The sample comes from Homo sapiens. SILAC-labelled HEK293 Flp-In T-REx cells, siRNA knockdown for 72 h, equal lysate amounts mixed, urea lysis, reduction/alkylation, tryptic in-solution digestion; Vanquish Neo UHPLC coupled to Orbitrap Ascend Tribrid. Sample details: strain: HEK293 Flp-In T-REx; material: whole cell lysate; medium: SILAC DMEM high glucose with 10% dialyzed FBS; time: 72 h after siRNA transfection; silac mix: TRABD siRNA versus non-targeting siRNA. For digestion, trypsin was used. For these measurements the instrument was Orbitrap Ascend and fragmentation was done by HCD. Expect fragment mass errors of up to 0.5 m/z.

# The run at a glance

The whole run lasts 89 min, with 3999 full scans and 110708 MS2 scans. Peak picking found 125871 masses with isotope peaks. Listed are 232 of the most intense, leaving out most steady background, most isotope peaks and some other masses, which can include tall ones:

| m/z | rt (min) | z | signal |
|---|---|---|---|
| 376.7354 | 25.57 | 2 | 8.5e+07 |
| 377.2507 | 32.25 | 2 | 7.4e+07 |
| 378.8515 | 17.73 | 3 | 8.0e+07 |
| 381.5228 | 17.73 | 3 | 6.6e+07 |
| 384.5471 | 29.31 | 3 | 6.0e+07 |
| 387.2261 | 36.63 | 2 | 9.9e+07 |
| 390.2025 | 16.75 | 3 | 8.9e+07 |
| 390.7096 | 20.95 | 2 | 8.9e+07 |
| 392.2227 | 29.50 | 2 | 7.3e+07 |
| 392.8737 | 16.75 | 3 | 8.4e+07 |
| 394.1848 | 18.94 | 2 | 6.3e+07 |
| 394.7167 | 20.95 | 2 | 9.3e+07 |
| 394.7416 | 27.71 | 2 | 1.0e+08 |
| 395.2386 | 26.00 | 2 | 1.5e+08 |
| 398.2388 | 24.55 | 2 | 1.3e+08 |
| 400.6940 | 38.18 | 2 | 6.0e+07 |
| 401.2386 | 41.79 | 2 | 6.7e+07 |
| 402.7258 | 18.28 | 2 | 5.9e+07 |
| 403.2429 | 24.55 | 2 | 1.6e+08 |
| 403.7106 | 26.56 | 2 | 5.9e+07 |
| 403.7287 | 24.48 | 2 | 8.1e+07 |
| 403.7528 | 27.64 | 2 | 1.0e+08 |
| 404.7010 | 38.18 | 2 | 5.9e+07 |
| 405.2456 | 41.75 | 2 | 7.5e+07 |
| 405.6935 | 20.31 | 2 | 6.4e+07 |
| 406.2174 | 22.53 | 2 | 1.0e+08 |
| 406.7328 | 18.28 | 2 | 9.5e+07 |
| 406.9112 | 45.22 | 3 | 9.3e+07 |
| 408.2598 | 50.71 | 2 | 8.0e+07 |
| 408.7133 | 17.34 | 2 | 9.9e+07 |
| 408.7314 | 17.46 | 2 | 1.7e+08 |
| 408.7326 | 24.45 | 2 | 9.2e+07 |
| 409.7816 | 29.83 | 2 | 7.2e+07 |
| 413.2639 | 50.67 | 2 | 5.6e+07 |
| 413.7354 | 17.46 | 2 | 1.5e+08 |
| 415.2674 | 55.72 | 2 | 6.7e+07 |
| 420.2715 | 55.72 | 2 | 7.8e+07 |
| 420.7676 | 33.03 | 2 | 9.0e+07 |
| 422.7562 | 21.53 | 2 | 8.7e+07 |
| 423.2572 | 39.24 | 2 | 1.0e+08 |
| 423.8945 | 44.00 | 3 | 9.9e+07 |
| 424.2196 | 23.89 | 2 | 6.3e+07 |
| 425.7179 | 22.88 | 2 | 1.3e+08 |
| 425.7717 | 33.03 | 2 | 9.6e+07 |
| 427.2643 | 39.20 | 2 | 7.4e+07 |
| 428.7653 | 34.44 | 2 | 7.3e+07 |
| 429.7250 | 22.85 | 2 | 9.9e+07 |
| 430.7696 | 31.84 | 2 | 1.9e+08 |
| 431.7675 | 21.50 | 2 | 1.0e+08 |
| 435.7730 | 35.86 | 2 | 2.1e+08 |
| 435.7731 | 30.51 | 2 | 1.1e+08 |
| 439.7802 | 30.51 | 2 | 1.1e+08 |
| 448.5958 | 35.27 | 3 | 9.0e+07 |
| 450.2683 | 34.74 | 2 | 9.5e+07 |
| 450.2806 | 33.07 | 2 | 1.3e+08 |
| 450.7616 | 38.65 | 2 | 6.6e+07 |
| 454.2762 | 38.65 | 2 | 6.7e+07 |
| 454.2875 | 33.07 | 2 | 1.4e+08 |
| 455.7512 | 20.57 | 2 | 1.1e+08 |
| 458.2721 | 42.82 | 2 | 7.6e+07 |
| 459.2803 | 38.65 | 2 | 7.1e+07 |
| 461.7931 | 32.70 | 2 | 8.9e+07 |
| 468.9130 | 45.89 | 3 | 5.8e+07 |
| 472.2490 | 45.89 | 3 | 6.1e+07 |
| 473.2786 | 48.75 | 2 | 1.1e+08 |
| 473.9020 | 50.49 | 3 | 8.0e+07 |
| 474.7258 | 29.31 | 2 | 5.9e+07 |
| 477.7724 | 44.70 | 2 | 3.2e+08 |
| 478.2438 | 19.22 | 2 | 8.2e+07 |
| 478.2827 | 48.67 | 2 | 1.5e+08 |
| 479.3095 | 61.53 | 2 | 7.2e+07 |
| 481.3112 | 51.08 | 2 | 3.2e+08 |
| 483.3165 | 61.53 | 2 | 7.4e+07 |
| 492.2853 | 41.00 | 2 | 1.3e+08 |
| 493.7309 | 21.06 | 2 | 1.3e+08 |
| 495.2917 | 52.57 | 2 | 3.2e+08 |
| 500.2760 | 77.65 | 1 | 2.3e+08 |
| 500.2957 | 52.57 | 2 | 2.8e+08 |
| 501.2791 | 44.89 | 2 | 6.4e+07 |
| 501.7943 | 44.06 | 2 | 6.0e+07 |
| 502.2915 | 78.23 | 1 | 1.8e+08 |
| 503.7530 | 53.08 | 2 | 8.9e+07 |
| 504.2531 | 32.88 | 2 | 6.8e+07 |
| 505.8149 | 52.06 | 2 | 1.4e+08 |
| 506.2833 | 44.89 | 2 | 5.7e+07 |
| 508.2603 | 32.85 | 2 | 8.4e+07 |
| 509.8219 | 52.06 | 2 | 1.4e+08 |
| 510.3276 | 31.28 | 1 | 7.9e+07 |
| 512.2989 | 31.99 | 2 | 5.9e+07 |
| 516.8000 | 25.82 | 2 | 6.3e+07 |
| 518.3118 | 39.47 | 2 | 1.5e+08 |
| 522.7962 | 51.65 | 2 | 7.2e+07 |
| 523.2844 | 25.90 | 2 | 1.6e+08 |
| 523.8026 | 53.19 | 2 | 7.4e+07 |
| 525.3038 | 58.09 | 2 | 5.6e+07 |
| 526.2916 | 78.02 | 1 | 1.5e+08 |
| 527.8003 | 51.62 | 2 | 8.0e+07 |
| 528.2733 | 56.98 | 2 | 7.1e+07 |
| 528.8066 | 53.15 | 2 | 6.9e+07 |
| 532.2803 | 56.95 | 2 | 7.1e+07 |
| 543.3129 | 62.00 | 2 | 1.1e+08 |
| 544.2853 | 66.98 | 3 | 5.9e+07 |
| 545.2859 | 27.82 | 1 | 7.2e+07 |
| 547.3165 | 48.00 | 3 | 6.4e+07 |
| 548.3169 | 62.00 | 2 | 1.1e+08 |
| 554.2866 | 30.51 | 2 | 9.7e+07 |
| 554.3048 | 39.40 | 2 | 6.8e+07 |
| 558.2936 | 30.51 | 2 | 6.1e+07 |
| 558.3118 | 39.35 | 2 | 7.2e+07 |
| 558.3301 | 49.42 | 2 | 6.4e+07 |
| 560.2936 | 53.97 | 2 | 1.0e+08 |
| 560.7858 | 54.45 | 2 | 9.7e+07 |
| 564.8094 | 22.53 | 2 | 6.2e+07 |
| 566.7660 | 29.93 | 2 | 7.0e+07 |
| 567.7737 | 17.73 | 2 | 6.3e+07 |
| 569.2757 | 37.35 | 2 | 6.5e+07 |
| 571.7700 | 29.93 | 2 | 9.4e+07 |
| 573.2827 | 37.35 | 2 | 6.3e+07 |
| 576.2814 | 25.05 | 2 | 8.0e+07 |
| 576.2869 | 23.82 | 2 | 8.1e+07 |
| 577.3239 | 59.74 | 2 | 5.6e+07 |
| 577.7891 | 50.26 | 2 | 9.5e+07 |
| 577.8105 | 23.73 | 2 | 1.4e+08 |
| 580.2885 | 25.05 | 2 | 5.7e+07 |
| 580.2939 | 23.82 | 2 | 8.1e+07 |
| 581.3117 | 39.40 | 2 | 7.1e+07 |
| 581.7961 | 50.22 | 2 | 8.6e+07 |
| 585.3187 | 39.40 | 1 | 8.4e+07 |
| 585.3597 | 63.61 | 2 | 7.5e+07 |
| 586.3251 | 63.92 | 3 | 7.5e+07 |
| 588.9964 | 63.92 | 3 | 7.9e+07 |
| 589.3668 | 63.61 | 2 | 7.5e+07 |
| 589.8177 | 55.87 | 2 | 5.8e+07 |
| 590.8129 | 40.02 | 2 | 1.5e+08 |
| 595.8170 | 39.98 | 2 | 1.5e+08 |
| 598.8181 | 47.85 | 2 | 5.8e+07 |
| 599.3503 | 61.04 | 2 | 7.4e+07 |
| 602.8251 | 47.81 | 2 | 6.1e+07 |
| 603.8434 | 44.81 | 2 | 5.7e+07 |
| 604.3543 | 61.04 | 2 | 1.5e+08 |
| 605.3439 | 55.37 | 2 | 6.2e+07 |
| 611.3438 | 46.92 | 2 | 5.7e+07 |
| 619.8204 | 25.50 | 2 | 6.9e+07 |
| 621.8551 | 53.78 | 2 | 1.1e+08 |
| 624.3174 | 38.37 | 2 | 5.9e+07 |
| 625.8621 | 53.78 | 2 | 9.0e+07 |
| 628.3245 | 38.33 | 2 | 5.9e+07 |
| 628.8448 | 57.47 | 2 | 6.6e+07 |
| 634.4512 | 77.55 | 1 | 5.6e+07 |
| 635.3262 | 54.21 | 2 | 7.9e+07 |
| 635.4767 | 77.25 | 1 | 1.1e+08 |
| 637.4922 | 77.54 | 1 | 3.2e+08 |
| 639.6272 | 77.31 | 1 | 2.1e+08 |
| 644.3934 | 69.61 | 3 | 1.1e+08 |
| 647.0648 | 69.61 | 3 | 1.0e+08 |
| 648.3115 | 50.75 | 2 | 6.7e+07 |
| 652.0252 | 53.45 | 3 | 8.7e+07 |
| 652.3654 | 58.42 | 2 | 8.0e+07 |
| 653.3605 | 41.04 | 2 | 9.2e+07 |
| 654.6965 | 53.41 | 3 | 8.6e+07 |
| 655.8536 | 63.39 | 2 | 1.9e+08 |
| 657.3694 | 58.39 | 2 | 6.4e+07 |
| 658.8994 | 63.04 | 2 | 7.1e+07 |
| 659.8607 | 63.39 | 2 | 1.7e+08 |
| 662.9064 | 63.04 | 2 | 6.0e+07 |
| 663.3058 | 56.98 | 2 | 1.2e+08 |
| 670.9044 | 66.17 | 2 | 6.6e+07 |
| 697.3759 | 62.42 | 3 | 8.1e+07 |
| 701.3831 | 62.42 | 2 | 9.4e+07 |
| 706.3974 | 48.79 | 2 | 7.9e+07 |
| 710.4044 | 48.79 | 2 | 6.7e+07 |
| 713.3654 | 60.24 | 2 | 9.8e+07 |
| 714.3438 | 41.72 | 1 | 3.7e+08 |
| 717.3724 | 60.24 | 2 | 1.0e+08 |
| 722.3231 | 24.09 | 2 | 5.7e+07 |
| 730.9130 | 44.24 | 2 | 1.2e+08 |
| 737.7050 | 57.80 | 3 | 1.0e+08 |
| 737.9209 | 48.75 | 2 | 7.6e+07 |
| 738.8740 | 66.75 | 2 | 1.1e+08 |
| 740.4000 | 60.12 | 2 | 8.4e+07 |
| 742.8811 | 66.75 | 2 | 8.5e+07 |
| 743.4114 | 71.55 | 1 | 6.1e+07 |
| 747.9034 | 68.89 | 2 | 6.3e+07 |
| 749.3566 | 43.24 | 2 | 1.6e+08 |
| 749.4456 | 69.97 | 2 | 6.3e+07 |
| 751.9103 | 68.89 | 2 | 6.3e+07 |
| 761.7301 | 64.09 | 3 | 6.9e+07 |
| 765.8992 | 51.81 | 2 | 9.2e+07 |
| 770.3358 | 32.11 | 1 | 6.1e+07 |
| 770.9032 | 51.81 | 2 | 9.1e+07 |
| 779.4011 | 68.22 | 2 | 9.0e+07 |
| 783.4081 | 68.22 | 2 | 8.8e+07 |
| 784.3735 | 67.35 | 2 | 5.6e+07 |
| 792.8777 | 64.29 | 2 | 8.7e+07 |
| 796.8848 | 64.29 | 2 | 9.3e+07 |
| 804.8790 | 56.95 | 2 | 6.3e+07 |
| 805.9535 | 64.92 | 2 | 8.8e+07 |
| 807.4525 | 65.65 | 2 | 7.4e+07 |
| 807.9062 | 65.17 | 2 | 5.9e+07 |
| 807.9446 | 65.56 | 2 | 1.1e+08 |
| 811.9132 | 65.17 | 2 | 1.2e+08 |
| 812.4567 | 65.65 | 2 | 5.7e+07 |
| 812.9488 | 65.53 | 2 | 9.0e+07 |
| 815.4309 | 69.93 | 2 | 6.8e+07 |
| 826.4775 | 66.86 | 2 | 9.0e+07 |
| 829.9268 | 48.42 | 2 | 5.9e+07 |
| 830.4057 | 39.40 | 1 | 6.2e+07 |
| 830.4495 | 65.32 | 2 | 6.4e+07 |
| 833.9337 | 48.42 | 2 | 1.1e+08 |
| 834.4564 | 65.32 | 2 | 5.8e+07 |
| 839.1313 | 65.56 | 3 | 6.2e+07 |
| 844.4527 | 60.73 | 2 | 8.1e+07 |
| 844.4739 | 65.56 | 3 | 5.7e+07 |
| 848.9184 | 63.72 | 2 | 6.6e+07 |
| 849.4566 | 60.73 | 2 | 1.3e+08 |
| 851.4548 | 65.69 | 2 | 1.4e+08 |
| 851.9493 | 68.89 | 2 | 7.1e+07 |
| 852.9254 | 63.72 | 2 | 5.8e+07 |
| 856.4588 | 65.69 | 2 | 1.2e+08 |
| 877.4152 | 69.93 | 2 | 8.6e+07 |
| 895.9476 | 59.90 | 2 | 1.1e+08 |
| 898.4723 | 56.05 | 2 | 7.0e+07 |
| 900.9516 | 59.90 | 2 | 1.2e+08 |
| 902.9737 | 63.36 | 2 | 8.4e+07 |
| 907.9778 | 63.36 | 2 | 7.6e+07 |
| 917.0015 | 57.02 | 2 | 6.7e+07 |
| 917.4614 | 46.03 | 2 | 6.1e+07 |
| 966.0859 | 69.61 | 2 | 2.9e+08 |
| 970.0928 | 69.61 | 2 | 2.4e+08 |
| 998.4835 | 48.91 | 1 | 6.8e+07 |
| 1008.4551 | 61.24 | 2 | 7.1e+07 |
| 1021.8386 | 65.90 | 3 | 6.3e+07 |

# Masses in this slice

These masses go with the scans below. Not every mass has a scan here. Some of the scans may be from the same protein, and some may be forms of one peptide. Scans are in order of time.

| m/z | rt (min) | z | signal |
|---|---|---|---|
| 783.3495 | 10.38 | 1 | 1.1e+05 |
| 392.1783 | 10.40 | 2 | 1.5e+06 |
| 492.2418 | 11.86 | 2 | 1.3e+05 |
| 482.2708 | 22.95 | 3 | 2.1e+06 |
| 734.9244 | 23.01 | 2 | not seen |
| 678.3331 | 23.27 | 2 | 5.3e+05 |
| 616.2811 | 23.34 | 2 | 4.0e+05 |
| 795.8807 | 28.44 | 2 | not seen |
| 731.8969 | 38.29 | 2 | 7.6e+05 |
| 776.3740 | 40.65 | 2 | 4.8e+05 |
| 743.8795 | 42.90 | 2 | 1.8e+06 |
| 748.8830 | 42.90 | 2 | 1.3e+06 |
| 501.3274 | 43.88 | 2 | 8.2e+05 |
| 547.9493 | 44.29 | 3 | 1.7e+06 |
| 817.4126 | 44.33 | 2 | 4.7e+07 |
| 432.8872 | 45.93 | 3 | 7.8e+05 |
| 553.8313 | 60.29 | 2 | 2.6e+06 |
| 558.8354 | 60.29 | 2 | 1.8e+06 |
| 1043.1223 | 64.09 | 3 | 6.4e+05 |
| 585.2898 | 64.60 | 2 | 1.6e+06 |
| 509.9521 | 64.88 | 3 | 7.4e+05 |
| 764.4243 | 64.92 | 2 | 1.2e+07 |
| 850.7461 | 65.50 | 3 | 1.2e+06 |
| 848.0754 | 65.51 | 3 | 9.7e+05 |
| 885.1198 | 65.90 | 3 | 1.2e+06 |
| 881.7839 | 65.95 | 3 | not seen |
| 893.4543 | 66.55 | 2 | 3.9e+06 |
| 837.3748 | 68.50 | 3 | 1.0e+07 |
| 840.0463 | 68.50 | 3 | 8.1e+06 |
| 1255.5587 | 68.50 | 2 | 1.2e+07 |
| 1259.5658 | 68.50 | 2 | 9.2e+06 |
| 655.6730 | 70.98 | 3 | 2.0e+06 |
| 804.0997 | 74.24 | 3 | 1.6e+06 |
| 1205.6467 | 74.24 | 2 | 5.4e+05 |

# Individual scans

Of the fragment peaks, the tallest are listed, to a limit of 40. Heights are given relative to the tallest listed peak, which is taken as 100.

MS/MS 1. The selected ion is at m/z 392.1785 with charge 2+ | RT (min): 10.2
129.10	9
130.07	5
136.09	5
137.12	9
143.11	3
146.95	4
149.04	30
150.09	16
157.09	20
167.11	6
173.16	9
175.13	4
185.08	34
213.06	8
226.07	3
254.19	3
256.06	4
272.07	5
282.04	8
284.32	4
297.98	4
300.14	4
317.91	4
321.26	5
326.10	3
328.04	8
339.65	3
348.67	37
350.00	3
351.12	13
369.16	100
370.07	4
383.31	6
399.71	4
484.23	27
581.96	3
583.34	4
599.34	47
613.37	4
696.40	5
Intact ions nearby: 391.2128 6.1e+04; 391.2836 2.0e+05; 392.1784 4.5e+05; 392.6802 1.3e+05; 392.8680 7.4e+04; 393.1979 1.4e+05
Sequences that fit:
  SPDDPSR(+10.01) (near certain)
Assigned peaks:
mz,ion
369.16,y3+
484.23,y4+
599.34,y5+
696.40,y6+
348.67,y6++
300.14,b3+
254.19,y2-H2O+
351.12,y3-H2O+
282.04,b3-H2O+
157.09,a2+
185.08,y1+ or b2+
383.31,precursor-H2O++
370.07,y3+ M+1

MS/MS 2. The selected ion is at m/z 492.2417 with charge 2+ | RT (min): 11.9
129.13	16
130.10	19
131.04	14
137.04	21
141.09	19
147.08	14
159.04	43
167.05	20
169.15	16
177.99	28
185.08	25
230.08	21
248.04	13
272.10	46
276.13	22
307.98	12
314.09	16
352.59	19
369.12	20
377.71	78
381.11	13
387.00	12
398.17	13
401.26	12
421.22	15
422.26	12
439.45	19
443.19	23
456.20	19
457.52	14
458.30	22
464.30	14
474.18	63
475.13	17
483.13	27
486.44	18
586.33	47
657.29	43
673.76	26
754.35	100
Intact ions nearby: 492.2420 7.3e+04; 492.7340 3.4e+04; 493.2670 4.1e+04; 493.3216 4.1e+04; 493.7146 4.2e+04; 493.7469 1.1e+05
Sequences that fit:
  TGAPAQADSR(+10.01) (near certain)
Assigned peaks:
mz,ion
185.08,y1+
272.10,y2+
458.30,y4+
586.33,y5+
657.29,y6+
754.35,y7+
377.71,y7++
159.04,b2+
230.08,b3+
398.17,b5+
167.05,y1-H2O+
141.09,b2-H2O+
483.13,precursor-H2O++

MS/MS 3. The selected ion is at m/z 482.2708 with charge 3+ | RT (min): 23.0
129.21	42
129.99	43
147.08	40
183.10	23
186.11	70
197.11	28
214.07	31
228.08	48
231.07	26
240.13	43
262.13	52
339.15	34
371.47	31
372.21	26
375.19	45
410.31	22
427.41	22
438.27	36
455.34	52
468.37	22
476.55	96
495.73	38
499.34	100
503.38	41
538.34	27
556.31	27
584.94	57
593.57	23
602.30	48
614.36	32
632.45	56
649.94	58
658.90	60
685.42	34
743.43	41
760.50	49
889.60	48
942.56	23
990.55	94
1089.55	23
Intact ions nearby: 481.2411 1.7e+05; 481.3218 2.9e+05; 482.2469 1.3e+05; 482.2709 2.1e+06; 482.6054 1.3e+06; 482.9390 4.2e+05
Sequences that fit:
  KLNVTEQEKIDK (near certain)
Assigned peaks:
mz,ion
147.08,y1+
262.13,y2+
375.19,y3+
503.38,y4+
632.45,y5+
760.50,y6+
889.60,y7+
990.55,y8+
495.73,y8++
1089.55,y9+
602.30,y10++
658.90,y11++
455.34,b4+
556.31,b5+
685.42,b6+
942.56,b8+
649.94,b11++
129.21,y1-H2O+
593.57,y10-H2O++
438.27,b4-NH3+
538.34,b5-H2O+
427.41,a4+
372.21,y6-NH3++ or y6-H2O++
476.55,precursor-H2O+++

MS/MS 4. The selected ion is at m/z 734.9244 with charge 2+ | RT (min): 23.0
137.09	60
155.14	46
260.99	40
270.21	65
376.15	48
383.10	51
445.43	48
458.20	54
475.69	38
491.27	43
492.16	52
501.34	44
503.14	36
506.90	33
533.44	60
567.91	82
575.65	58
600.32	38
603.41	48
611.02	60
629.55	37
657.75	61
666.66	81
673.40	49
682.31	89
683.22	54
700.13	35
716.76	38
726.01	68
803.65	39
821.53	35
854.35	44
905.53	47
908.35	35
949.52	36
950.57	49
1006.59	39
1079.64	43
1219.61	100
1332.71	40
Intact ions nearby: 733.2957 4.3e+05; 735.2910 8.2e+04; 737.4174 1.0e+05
Sequences that fit:
  K(+8.01)LNVTEQEK(+8.01)IDK(+8.01) (near certain)
Assigned peaks:
mz,ion
155.14,y1+
270.21,y2+
905.53,y7+
1006.59,y8+
1219.61,y10+
1332.71,y11+
821.53,b7+
950.57,b8+
137.09,y1-H2O+
726.01,precursor-H2O++

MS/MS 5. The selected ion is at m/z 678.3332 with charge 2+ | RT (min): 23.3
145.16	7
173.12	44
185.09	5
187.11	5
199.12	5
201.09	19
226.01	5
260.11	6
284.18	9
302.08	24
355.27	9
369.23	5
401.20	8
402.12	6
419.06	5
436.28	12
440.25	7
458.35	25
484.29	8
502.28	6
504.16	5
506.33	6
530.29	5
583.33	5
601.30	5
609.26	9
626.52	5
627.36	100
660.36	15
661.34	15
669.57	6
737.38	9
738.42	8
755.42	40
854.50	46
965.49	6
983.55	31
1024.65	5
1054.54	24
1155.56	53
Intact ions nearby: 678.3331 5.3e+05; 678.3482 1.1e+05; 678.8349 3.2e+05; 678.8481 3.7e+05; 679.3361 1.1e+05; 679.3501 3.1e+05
Sequences that fit:
  TVTAEVQPQC(+57.02)GR(+10.01) (near certain)
Assigned peaks:
mz,ion
185.09,y1+
530.29,y4+
627.36,y5+
755.42,y6+
854.50,y7+
983.55,y8+
1054.54,y9+
1155.56,y10+
201.09,b2+
302.08,b3+
502.28,b5+
601.30,b6+
609.26,y5-H2O+
737.38,y6-H2O+
965.49,y8-H2O+
284.18,b3-H2O+
355.27,b4-H2O+
484.29,b5-H2O+
583.33,b6-H2O+
173.12,a2+
669.57,precursor-H2O++

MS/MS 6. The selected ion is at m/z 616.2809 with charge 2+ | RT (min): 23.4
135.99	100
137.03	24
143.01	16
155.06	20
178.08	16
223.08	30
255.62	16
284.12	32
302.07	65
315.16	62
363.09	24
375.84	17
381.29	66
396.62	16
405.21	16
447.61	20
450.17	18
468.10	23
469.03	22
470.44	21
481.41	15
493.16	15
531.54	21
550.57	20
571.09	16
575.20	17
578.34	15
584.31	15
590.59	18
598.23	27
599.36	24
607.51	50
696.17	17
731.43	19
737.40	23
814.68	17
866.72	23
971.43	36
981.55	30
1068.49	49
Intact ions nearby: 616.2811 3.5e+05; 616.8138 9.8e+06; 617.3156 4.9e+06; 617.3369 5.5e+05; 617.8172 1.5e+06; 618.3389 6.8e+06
Sequences that fit:
  YSDEENLPEK(+8.01) (near certain)
Assigned peaks:
mz,ion
155.06,y1+
284.12,y2+
381.29,y3+
737.40,y6+
981.55,y8+
1068.49,y9+
223.08,a2+
607.51,precursor-H2O++

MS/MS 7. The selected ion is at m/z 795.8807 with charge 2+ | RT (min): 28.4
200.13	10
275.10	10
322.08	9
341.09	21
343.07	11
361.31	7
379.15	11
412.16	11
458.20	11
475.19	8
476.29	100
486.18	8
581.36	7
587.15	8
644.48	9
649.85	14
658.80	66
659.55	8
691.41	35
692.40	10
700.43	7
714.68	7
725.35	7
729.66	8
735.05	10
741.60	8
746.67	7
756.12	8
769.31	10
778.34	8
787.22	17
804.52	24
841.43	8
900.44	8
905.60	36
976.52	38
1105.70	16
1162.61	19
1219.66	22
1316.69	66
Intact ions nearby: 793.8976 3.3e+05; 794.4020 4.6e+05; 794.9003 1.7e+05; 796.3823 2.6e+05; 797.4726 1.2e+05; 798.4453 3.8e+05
Sequences that fit:
  GGC(+57.02)PGGEATLSQPPPR(+10.01) (near certain)
Assigned peaks:
mz,ion
379.15,y3+
476.29,y4+
691.41,y6+
804.52,y7+
905.60,y8+
976.52,y9+
1105.70,y10+
1162.61,y11+
1219.66,y12+
1316.69,y13+
658.80,y13++
275.10,b3+
486.18,b6+
900.44,b10+
361.31,y3-H2O+
649.85,y13-H2O++
412.16,b5-NH3+
769.31,b9-H2O+
458.20,a6+
587.15,a7+
692.40,y6+ M+1

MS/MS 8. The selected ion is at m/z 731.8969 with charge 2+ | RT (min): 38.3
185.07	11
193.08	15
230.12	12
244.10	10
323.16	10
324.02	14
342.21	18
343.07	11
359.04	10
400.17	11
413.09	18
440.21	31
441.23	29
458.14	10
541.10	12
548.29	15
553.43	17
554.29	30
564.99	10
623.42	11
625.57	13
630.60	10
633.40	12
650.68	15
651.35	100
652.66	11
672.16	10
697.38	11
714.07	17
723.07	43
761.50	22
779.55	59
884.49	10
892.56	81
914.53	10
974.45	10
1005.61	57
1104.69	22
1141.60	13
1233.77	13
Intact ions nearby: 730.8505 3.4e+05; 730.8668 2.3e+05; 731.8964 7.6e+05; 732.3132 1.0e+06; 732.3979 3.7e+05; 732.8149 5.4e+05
Sequences that fit:
  QTEVLLQPNPSAR(+10.01) (near certain)
Assigned peaks:
mz,ion
185.07,y1+
651.35,y6+
779.55,y7+
892.56,y8+
1005.61,y9+
1104.69,y10+
1233.77,y11+
230.12,b2+
458.14,b4+
633.40,y6-H2O+
761.50,y7-H2O+
342.21,b3-NH3+
553.43,b5-H2O+
440.21,y4+ or b4-H2O+
554.29,y5+ or b5-NH3+
723.07,precursor-H2O++

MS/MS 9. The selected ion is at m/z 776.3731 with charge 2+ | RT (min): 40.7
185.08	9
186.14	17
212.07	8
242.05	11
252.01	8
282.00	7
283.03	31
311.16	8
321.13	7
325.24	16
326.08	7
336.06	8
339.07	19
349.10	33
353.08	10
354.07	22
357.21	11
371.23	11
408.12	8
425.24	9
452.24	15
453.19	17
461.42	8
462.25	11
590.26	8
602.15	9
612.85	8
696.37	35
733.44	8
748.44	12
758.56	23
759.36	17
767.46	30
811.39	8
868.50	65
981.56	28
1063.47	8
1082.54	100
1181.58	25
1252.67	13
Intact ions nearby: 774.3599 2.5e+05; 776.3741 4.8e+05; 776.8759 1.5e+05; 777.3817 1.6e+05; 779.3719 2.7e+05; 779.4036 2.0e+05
Sequences that fit:
  QGNAVTLGDYYQGR(+10.01) (near certain)
Assigned peaks:
mz,ion
185.08,y1+
242.05,y2+
696.37,y5+
811.39,y6+
868.50,y7+
981.56,y8+
1082.54,y9+
1181.58,y10+
1252.67,y11+
186.14,b2+
371.23,b4+
283.03,b3-NH3+
354.07,b4-NH3+
452.24,b5-H2O+
453.19,b5-NH3+
353.08,b4-H2O+ or y3-NH3+
767.46,precursor-H2O++

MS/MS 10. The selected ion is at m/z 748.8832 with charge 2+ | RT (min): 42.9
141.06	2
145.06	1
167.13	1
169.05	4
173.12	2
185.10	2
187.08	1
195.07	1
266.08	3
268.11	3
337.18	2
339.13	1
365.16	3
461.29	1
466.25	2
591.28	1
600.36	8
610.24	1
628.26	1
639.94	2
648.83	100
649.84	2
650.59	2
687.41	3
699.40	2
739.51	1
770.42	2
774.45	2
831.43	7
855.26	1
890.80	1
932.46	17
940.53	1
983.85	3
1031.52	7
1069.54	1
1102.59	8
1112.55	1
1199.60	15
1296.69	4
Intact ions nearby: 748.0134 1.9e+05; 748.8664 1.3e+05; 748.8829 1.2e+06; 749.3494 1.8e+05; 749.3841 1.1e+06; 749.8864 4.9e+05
Sequences that fit:
  VTPPAVTGSPEFER(+10.01) (near certain)
Assigned peaks:
mz,ion
185.10,y1+
461.29,y3+
687.41,y5+
774.45,y6+
831.43,y7+
932.46,y8+
1031.52,y9+
1102.59,y10+
1199.60,y11+
600.36,y11++
1296.69,y12+
648.83,y12++
466.25,b5+
167.13,y1-H2O+
639.94,y12-H2O++
173.12,a2+

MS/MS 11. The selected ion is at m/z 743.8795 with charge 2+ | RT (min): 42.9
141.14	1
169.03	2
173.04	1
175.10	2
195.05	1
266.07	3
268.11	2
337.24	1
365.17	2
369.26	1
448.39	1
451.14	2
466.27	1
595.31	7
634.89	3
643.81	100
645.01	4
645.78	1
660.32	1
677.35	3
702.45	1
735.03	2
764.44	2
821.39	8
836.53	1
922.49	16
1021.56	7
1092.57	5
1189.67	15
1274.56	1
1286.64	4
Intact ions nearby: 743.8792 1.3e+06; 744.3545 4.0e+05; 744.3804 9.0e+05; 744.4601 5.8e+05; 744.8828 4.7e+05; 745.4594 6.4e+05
Compared with scan 10, this peptide measures about 10.01 Da lighter. The peaks in common include scan 10's b5+. Shifted by that mass: that scan's y1+ to 175.10, y3+ to 451.14, y5+ to 677.35, y6+ to 764.44, y7+ to 821.39.
Sequences that fit:
  VTPPAVTGSPEFER (near certain)
Assigned peaks:
mz,ion
175.10,y1+
451.14,y3+
677.35,y5+
764.44,y6+
821.39,y7+
922.49,y8+
1021.56,y9+
1092.57,y10+
1189.67,y11+
595.31,y11++
1286.64,y12+
643.81,y12++
466.27,b5+
660.32,y5-NH3+
634.89,y12-H2O++
735.03,precursor-H2O++

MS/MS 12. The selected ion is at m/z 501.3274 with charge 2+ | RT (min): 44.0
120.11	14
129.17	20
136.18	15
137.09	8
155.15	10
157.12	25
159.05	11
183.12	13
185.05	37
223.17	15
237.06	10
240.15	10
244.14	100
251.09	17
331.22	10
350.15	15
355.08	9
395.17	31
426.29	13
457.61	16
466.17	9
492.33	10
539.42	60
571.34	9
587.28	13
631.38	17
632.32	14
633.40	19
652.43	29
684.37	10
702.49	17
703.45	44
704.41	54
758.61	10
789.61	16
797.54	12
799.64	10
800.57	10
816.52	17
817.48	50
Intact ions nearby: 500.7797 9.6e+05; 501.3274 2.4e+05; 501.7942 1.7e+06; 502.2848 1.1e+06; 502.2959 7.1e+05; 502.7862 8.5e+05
Sequences that fit:
  LVHIIGALR(+10.01) (near certain)
Assigned peaks:
mz,ion
185.05,y1+
426.29,y4+
539.42,y5+
652.43,y6+
395.17,y7++
350.15,b3+
633.40,b6+
704.41,b7+
817.48,b8+
492.33,precursor-H2O++

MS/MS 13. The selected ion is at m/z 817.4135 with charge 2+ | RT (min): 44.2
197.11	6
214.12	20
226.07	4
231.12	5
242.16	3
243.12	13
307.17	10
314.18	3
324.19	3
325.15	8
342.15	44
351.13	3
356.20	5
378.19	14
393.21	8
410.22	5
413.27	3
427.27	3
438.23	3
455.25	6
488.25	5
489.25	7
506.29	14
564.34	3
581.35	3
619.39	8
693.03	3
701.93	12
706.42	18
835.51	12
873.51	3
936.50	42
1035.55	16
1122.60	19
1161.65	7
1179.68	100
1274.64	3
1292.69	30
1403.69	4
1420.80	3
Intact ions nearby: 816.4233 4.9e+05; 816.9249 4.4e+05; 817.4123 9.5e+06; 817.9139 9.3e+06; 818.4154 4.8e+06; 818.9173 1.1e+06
Sequences that fit:
  VNQIGSVTESLQAC(+57.02)K (likely)
  VNQIGSVTESIQAC(+57.02)K (long shot)
Assigned peaks (best match):
mz,ion
307.17,y2+
378.19,y3+
506.29,y4+
619.39,y5+
706.42,y6+
835.51,y7+
936.50,y8+
1035.55,y9+
1122.60,y10+
1179.68,y11+
1292.69,y12+
1420.80,y13+
214.12,b2+
342.15,b3+
455.25,b4+
488.25,y4-H2O+
489.25,y4-NH3+
1161.65,y11-H2O+
1274.64,y12-H2O+
1403.69,y13-NH3+
701.93,y13-H2O++
197.11,b2-NH3+
324.19,b3-H2O+
325.15,b3-NH3+
438.23,b4-NH3+
581.35,b6-H2O+
314.18,a3+
427.27,a4+

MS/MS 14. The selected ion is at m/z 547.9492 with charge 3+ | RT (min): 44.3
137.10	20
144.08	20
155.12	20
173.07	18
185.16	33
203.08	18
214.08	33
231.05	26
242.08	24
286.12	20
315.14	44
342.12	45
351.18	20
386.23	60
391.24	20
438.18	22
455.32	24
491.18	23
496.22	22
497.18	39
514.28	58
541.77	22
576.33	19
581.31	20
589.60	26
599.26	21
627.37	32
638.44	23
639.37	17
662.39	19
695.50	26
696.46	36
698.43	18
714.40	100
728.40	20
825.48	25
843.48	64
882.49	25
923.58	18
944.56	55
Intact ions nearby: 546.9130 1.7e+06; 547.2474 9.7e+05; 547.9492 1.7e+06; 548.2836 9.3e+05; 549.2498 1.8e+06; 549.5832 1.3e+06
Sequences that fit:
  VNQIGSVTESLQAC(+57.02)K(+8.01) (likely)
  VNQIGSVTESIQAC(+57.02)K(+8.01) (long shot)
Assigned peaks (best match):
mz,ion
155.12,y1+
315.14,y2+
386.23,y3+
514.28,y4+
627.37,y5+
714.40,y6+
843.48,y7+
944.56,y8+
214.08,b2+
342.12,b3+
455.32,b4+
599.26,b6+
698.43,b7+
137.10,y1-H2O+
496.22,y4-H2O+
825.48,y7-H2O+
438.18,b4-NH3+
581.31,b6-H2O+
391.24,b8-H2O++

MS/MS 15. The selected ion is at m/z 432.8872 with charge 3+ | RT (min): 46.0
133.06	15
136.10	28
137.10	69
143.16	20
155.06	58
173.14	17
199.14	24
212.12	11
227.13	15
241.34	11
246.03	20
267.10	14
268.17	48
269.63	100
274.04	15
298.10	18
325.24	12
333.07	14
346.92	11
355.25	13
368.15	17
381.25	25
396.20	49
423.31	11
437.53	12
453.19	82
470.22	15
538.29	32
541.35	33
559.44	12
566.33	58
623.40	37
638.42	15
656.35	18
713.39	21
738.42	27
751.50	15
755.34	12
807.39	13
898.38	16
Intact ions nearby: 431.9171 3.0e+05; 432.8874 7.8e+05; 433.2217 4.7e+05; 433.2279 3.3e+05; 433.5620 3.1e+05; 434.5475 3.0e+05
Sequences that fit:
  EFHGLGDC(+57.02)IIK(+8.01) (near certain)
Assigned peaks:
mz,ion
155.06,y1+
268.17,y2+
381.25,y3+
541.35,y4+
656.35,y5+
713.39,y6+
137.10,y1-H2O+
396.20,b3-H2O+
453.19,b4-H2O+
898.38,b8-H2O+

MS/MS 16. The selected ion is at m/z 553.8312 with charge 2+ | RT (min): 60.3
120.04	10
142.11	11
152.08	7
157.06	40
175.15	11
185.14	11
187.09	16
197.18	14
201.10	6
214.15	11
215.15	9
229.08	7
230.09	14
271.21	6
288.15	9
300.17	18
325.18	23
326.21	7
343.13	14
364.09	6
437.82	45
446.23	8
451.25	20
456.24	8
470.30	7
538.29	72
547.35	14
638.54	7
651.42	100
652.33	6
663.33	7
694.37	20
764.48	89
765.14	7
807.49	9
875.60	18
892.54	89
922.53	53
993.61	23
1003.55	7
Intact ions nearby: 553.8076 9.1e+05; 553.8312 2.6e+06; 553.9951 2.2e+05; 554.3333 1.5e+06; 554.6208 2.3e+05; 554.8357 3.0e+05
Sequences that fit:
  LTQILSYLR (near certain)
Assigned peaks:
mz,ion
175.15,y1+
288.15,y2+
451.25,y3+
538.29,y4+
651.42,y5+
764.48,y6+
892.54,y7+
993.61,y8+
215.15,b2+
343.13,b3+
456.24,b4+
157.06,y1-H2O+
271.21,y2-NH3+
875.60,y7-NH3+
437.82,y7-H2O++
197.18,b2-H2O+
325.18,b3-H2O+
638.54,b6-H2O+
187.09,a2+
652.33,y5+ M+1

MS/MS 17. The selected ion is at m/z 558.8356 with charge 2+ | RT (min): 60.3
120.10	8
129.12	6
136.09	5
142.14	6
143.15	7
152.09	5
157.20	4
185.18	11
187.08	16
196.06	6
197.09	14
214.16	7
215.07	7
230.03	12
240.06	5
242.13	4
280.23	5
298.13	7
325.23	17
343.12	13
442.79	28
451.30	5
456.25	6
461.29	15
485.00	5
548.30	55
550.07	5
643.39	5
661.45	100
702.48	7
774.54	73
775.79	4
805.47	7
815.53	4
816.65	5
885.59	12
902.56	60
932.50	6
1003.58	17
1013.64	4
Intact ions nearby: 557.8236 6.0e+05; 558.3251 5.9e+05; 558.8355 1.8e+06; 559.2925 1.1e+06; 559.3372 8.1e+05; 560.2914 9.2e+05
Against scan 16, this peptide measures about 10.01 Da heavier. Shared peaks include scan 16's b3+ and b4+. Shifted by that mass: that scan's y1+ to 185.18, y2+ to 298.13, y3+ to 461.29, y4+ to 548.30, y5+ to 661.45.
Sequences that fit:
  LTQILSYLR(+10.01) (near certain)
Assigned peaks:
mz,ion
185.18,y1+
298.13,y2+
461.29,y3+
548.30,y4+
661.45,y5+
774.54,y6+
902.56,y7+
1003.58,y8+
343.12,b3+
456.25,b4+
932.50,b8+
280.23,y2-H2O+
643.39,y5-H2O+
885.59,y7-NH3+
442.79,y7-H2O++
197.09,b2-H2O+
325.23,b3-H2O+
187.08,a2+
136.09,Imm-Y

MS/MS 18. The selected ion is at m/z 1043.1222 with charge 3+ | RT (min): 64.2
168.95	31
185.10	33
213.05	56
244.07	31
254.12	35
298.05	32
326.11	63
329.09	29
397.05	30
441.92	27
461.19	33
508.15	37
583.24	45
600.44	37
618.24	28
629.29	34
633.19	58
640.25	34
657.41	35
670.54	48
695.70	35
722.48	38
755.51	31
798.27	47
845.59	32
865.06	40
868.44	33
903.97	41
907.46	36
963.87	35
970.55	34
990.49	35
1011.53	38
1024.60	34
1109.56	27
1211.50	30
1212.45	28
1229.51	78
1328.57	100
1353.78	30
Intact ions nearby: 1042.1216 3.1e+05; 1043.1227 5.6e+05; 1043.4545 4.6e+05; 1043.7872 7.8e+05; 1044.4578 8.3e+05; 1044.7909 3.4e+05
Sequences that fit:
  APLATGEDDDDEVPDLVENFDEASK(+8.01)NEAN (very likely)
Assigned peaks:
mz,ion
583.24,y5+
670.54,y6+
168.95,b2+
640.25,b7+
755.51,b8+
1328.57,b13+
1211.50,b12-H2O+
254.12,a3+
1229.51,b12+ or b23++
1212.45,b12-H2O+ M+1

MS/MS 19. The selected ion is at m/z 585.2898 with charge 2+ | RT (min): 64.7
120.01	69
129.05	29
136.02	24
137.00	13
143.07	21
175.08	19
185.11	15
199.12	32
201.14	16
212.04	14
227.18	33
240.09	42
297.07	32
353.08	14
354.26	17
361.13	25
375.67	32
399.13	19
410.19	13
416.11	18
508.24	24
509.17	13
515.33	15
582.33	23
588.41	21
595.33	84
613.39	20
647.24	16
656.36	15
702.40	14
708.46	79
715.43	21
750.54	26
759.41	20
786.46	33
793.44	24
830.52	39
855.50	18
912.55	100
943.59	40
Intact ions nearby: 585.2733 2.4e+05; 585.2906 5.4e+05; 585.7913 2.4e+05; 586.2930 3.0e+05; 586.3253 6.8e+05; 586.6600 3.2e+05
Sequences that fit:
  EQGFLSFWR (near certain)
Assigned peaks:
mz,ion
175.08,y1+
361.13,y2+
508.24,y3+
595.33,y4+
708.46,y5+
855.50,y6+
912.55,y7+
240.09,b2-H2O+
297.07,b3-H2O+
120.01,Imm-F

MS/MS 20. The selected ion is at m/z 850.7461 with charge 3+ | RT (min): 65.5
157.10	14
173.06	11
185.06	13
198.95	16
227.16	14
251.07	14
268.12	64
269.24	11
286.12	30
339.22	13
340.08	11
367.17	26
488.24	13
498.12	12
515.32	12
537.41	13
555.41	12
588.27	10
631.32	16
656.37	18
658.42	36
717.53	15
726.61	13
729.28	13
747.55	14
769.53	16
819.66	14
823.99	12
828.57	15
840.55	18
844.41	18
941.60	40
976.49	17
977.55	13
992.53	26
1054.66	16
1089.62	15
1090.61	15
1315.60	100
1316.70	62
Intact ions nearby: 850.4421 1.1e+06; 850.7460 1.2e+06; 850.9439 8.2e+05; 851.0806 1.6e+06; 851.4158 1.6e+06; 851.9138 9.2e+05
Sequences that fit:
  TFHETLDC(+57.02)C(+57.02)GSSTLTALTTSVLK(+8.01) (near certain)
Assigned peaks:
mz,ion
268.12,y2+
367.17,y3+
555.41,y5+
656.37,y6+
769.53,y7+
840.55,y8+
941.60,y9+
1054.66,y10+
515.32,b4+
729.28,b6+
844.41,b7+
537.41,y5-H2O+
588.27,a5+

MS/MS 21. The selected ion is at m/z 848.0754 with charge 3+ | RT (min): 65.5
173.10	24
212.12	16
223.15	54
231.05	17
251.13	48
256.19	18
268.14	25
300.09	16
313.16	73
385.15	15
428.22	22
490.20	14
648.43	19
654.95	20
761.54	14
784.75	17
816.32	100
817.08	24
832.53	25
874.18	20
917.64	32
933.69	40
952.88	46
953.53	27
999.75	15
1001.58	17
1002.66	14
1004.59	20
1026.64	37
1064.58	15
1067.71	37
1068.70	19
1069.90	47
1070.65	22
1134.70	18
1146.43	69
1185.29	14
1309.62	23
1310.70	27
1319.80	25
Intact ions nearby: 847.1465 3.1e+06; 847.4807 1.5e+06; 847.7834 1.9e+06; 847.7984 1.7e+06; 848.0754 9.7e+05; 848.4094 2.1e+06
Relative to scan 20, the neutral mass is about 8.01 Da lighter. Moved by the same mass: scan 20's y6+ to 648.43, y7+ to 761.54, y8+ to 832.53, y9+ to 933.69.
Sequences that fit:
  TFHETLDC(+57.02)C(+57.02)GSSTLTALTTSVLK (very likely)
Assigned peaks:
mz,ion
648.43,y6+
761.54,y7+
832.53,y8+
933.69,y9+
1004.59,b8+
654.95,b11++
1146.43,b9-H2O+

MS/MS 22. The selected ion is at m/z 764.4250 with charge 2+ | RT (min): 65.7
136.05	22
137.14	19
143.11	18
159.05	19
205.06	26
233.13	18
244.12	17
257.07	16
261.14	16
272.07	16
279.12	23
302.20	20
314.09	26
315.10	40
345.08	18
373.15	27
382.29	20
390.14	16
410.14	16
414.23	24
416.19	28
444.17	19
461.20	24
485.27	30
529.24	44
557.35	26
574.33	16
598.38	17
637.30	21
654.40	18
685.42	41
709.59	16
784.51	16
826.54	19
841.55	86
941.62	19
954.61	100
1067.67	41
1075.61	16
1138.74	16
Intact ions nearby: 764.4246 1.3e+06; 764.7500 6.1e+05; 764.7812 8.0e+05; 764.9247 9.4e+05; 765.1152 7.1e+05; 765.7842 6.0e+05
Sequences that fit:
  FGANAILGVSLAVC(+57.02)K(+8.01) (near certain)
Assigned peaks:
mz,ion
315.10,y2+
414.23,y3+
485.27,y4+
598.38,y5+
685.42,y6+
784.51,y7+
841.55,y8+
954.61,y9+
1067.67,y10+
1138.74,y11+
205.06,b2+
390.14,b4+
461.20,b5+
574.33,b6+
373.15,b4-NH3+
444.17,b5-NH3+
557.35,b6-NH3+
826.54,b9-NH3+

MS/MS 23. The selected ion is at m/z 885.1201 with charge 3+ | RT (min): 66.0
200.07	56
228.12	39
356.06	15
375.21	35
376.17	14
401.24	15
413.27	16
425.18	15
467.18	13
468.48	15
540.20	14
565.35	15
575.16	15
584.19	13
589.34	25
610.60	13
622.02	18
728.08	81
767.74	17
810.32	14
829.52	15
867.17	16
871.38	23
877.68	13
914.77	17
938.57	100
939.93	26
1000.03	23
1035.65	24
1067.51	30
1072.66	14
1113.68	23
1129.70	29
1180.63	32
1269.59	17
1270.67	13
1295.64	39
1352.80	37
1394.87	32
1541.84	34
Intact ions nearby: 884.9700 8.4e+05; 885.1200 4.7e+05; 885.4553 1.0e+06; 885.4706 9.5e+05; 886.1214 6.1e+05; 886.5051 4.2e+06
Sequences that fit:
  VSFSYAGLSGDDPDLGPAHVVTVIAR(+10.01) (very likely)
Assigned peaks:
mz,ion
468.48,y4+
767.74,y7+
1072.66,y10+
1129.70,y11+
565.35,y11++
622.02,y12++
728.08,y14++
871.38,y17++
610.60,y18+++
1000.03,y20++
1035.65,y21++

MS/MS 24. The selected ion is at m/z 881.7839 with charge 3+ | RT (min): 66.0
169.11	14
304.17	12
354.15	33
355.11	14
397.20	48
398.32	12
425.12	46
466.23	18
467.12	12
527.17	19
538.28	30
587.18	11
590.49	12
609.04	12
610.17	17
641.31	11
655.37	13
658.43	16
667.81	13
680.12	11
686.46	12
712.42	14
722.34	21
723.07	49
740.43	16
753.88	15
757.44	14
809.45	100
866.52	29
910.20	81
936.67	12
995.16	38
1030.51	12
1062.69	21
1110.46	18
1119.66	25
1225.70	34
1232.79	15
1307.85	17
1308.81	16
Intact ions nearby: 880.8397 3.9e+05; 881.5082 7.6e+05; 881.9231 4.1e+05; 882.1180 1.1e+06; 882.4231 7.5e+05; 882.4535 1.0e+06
Relative to scan 23, the neutral mass is about 10.01 Da lighter. Shifted by that mass, divided by the ion's charge: that scan's y7+ to 757.44, y10+ to 1062.69, y11+ to 1119.66, y14++ to 723.07, y20++ to 995.16.
Sequences that fit:
  VSFSYAGLSGDDPDLGPAHVVTVIAR (very likely)
Assigned peaks:
mz,ion
658.43,y6+
757.44,y7+
1062.69,y10+
1119.66,y11+
1232.79,y12+
723.07,y14++
910.20,y18++
995.16,y20++
1030.51,y21++
655.37,b6+
712.42,b7+
740.43,y7-NH3+
169.11,b2-H2O+
753.88,b15-H2O++
866.52,y17++ or b18-H2O++

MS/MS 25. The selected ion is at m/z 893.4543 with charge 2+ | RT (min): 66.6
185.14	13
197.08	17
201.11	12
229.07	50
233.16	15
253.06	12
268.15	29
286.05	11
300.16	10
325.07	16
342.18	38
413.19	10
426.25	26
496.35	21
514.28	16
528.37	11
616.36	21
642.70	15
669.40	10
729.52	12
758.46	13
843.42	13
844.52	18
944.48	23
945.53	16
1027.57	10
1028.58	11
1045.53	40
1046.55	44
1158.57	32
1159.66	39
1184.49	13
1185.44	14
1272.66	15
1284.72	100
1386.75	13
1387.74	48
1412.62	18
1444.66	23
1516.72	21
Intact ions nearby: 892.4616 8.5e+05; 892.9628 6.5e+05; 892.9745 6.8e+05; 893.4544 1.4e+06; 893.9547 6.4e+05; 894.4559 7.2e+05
Sequences that fit:
  NNLC(+57.02)PSGSNIISNLFK(+8.01) (very likely)
Assigned peaks:
mz,ion
616.36,y5+
729.52,y6+
1284.72,y12+
1444.66,y13+
229.07,b2+
342.18,b3+
944.48,b9+
325.07,b3-NH3+
669.40,b6-NH3+
201.11,a2+
945.53,b9+ M+1

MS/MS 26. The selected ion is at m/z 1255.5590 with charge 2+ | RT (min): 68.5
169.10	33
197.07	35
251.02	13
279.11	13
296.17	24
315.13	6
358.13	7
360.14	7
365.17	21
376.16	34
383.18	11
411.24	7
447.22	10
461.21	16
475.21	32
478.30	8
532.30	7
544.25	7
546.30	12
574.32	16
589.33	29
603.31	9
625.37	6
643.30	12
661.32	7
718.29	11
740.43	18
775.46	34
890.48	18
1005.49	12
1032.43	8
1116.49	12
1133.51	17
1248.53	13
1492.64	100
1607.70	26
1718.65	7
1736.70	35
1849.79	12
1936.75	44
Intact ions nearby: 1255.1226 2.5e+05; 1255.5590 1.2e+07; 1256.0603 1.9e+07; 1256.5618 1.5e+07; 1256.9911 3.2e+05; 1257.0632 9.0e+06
Sequences that fit:
  DYPVVSIEDPFDQDDWGAWQK (near certain)
Assigned peaks:
mz,ion
461.21,y3+
532.30,y4+
589.33,y5+
775.46,y6+
890.48,y7+
1005.49,y8+
1133.51,y9+
1248.53,y10+
1492.64,y12+
1607.70,y13+
1736.70,y14+
1849.79,y15+
1936.75,y16+
279.11,b2+
376.16,b3+
475.21,b4+
574.32,b5+
661.32,b6+
358.13,b3-H2O+
643.30,b6-H2O+
251.02,a2+
447.22,a4+
546.30,a5+
1116.49,y9-NH3+ or y19++

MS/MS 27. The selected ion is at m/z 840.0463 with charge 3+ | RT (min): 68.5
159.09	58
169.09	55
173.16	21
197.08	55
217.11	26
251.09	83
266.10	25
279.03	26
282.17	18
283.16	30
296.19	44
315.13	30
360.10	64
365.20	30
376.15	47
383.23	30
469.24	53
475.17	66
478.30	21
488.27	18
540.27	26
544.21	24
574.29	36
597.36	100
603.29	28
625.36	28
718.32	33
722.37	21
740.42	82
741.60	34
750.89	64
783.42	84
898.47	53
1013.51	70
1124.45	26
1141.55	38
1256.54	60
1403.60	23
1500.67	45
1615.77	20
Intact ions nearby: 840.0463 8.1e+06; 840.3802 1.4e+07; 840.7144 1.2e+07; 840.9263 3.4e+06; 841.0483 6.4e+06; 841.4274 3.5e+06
Relative to scan 26, the neutral mass is about 8.01 Da heavier. Shared peaks include that scan's b2+, b3+, b4+ and b5+. Moved by the same mass: that scan's y3+ to 469.24, y4+ to 540.27, y5+ to 597.36, y6+ to 783.42, y7+ to 898.47.
Sequences that fit:
  DYPVVSIEDPFDQDDWGAWQK(+8.01) (near certain)
Assigned peaks:
mz,ion
283.16,y2+
469.24,y3+
540.27,y4+
597.36,y5+
783.42,y6+
898.47,y7+
1013.51,y8+
1141.55,y9+
1256.54,y10+
1403.60,y11+
1500.67,y12+
750.89,y12++
1615.77,y13+
279.03,b2+
376.15,b3+
475.17,b4+
574.29,b5+
266.10,y2-NH3+
1124.45,y9-NH3+
251.09,a2+
159.09,Imm-W

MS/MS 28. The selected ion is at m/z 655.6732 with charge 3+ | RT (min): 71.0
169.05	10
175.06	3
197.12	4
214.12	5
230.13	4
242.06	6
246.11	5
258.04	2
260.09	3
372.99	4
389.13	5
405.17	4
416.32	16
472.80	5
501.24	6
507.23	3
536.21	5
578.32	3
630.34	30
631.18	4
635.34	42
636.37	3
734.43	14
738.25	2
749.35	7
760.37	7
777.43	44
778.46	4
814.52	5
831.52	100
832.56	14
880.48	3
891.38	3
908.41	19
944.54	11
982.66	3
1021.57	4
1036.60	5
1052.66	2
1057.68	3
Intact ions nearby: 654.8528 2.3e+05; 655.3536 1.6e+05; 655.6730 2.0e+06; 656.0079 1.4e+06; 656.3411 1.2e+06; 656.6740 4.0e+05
Sequences that fit: unknown

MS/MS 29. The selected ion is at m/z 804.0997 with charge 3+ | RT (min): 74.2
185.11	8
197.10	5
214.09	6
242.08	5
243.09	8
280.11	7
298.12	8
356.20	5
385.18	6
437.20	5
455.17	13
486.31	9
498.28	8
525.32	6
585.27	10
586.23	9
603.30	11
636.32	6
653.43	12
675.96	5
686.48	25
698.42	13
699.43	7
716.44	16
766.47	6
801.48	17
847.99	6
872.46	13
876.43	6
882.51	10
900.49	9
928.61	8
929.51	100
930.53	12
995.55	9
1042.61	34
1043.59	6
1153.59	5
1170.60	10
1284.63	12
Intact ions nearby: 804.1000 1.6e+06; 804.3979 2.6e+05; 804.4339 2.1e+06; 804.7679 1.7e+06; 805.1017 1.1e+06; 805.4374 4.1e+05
Sequences that fit:
  QLTEMLPSILNQLGADSLTSLR(+10.01) (near certain)
Assigned peaks:
mz,ion
185.11,y1+
298.12,y2+
385.18,y3+
486.31,y4+
686.48,y6+
801.48,y7+
872.46,y8+
929.51,y9+
1042.61,y10+
1170.60,y11+
1284.63,y12+
847.99,y16++
242.08,b2+
603.30,b5+
716.44,b6+
900.49,b8+
1153.59,y11-NH3+
455.17,b4-NH3+
585.27,b5-H2O+
698.42,b6-H2O+
882.51,b8-H2O+
995.55,b9-H2O+
675.96,b12-H2O++
214.09,a2+
930.53,y9+ M+1
1043.59,y10+ M+1

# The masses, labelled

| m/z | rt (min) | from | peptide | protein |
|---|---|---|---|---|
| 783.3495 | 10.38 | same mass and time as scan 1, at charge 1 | SPDDPSR(+10.01) | ENO1 |
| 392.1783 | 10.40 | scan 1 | SPDDPSR(+10.01) | ENO1 |
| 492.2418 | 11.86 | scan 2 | TGAPAQADSR(+10.01) | BTF3 |
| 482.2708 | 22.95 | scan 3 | KLNVTEQEKIDK | ENO1 |
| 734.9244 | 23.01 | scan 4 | K(+8.01)LNVTEQEK(+8.01)IDK(+8.01) | ENO1 |
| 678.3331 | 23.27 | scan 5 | TVTAEVQPQC(+57.02)GR(+10.01) | P3H1 |
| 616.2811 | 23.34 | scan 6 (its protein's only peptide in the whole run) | YSDEENLPEK(+8.01) | AIF1L (rests on one peptide) |
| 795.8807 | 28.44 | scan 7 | GGC(+57.02)PGGEATLSQPPPR(+10.01) | BTF3 |
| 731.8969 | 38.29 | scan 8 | QTEVLLQPNPSAR(+10.01) | SH3GLB2 |
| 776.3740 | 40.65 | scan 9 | QGNAVTLGDYYQGR(+10.01) | LSR |
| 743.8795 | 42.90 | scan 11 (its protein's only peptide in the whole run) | VTPPAVTGSPEFER | MGST2 (rests on one peptide) |
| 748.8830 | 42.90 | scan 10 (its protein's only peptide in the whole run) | VTPPAVTGSPEFER(+10.01) | MGST2 (rests on one peptide) |
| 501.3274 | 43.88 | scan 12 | LVHIIGALR(+10.01) | TMEM43 |
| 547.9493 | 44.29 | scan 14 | VNQIGSVTESLQAC(+57.02)K(+8.01) (I or L uncertain) | ENO1 (or a close relative) |
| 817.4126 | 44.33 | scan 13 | VNQIGSVTESLQAC(+57.02)K (I or L uncertain) | ENO1 (or a close relative) |
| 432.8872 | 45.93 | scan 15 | EFHGLGDC(+57.02)IIK(+8.01) | SLC25A4 |
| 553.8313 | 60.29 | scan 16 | LTQILSYLR | IK |
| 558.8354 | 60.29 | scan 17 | LTQILSYLR(+10.01) | IK |
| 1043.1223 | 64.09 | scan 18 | APLATGEDDDDEVPDLVENFDEASK(+8.01)NEAN | BTF3 |
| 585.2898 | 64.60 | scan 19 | EQGFLSFWR | SLC25A4 |
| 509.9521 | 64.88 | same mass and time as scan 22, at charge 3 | FGANAILGVSLAVC(+57.02)K(+8.01) | ENO1 (or a close relative) |
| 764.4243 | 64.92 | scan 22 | FGANAILGVSLAVC(+57.02)K(+8.01) | ENO1 (or a close relative) |
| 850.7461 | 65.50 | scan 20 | TFHETLDC(+57.02)C(+57.02)GSSTLTALTTSVLK(+8.01) | CD81 |
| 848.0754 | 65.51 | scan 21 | TFHETLDC(+57.02)C(+57.02)GSSTLTALTTSVLK | CD81 |
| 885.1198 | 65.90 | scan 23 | VSFSYAGLSGDDPDLGPAHVVTVIAR(+10.01) | TMEM43 |
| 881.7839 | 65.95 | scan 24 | VSFSYAGLSGDDPDLGPAHVVTVIAR | TMEM43 |
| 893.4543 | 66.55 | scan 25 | NNLC(+57.02)PSGSNIISNLFK(+8.01) | CD81 |
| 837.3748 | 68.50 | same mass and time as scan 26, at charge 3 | DYPVVSIEDPFDQDDWGAWQK | ENO1 |
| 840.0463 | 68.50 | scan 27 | DYPVVSIEDPFDQDDWGAWQK(+8.01) | ENO1 |
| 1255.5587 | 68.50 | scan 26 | DYPVVSIEDPFDQDDWGAWQK | ENO1 |
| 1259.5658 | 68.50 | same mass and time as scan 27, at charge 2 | DYPVVSIEDPFDQDDWGAWQK(+8.01) | ENO1 |
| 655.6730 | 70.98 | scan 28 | unassigned | - |
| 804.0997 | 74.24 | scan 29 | QLTEMLPSILNQLGADSLTSLR(+10.01) | BTF3 |
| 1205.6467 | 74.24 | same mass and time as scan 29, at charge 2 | QLTEMLPSILNQLGADSLTSLR(+10.01) | BTF3 |

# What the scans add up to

- Scans 1, 3, 4, 13, 14, 22, 26 and 27: 5 peptides of Alpha-enolase (ENO1, P06733). These scans cover residues 81-92, 106-120, 263-269, 286-306 and 344-358 of its 434 residues. 2 of the peptides could also come from a close relative.
- Scans 2, 7, 18 and 29: 4 peptides of Transcription factor BTF3 (BTF3, P20290). These scans cover residues 4-13, 20-35, 142-163 and 178-206 of its 206 residues.
- Scans 12, 23 and 24: 2 peptides of Transmembrane protein 43 (TMEM43, Q9BTV4). These scans cover residues 88-96 and 241-266 of its 400 residues.
- Scans 15 and 19: 2 peptides of ADP/ATP translocase 1 (SLC25A4, P12235). These scans cover residues 64-72 and 153-163 of its 298 residues.
- Scans 20, 21 and 25: 2 peptides of CD81 antigen (CD81, P60033). These scans cover residues 149-187 of its 236 residues.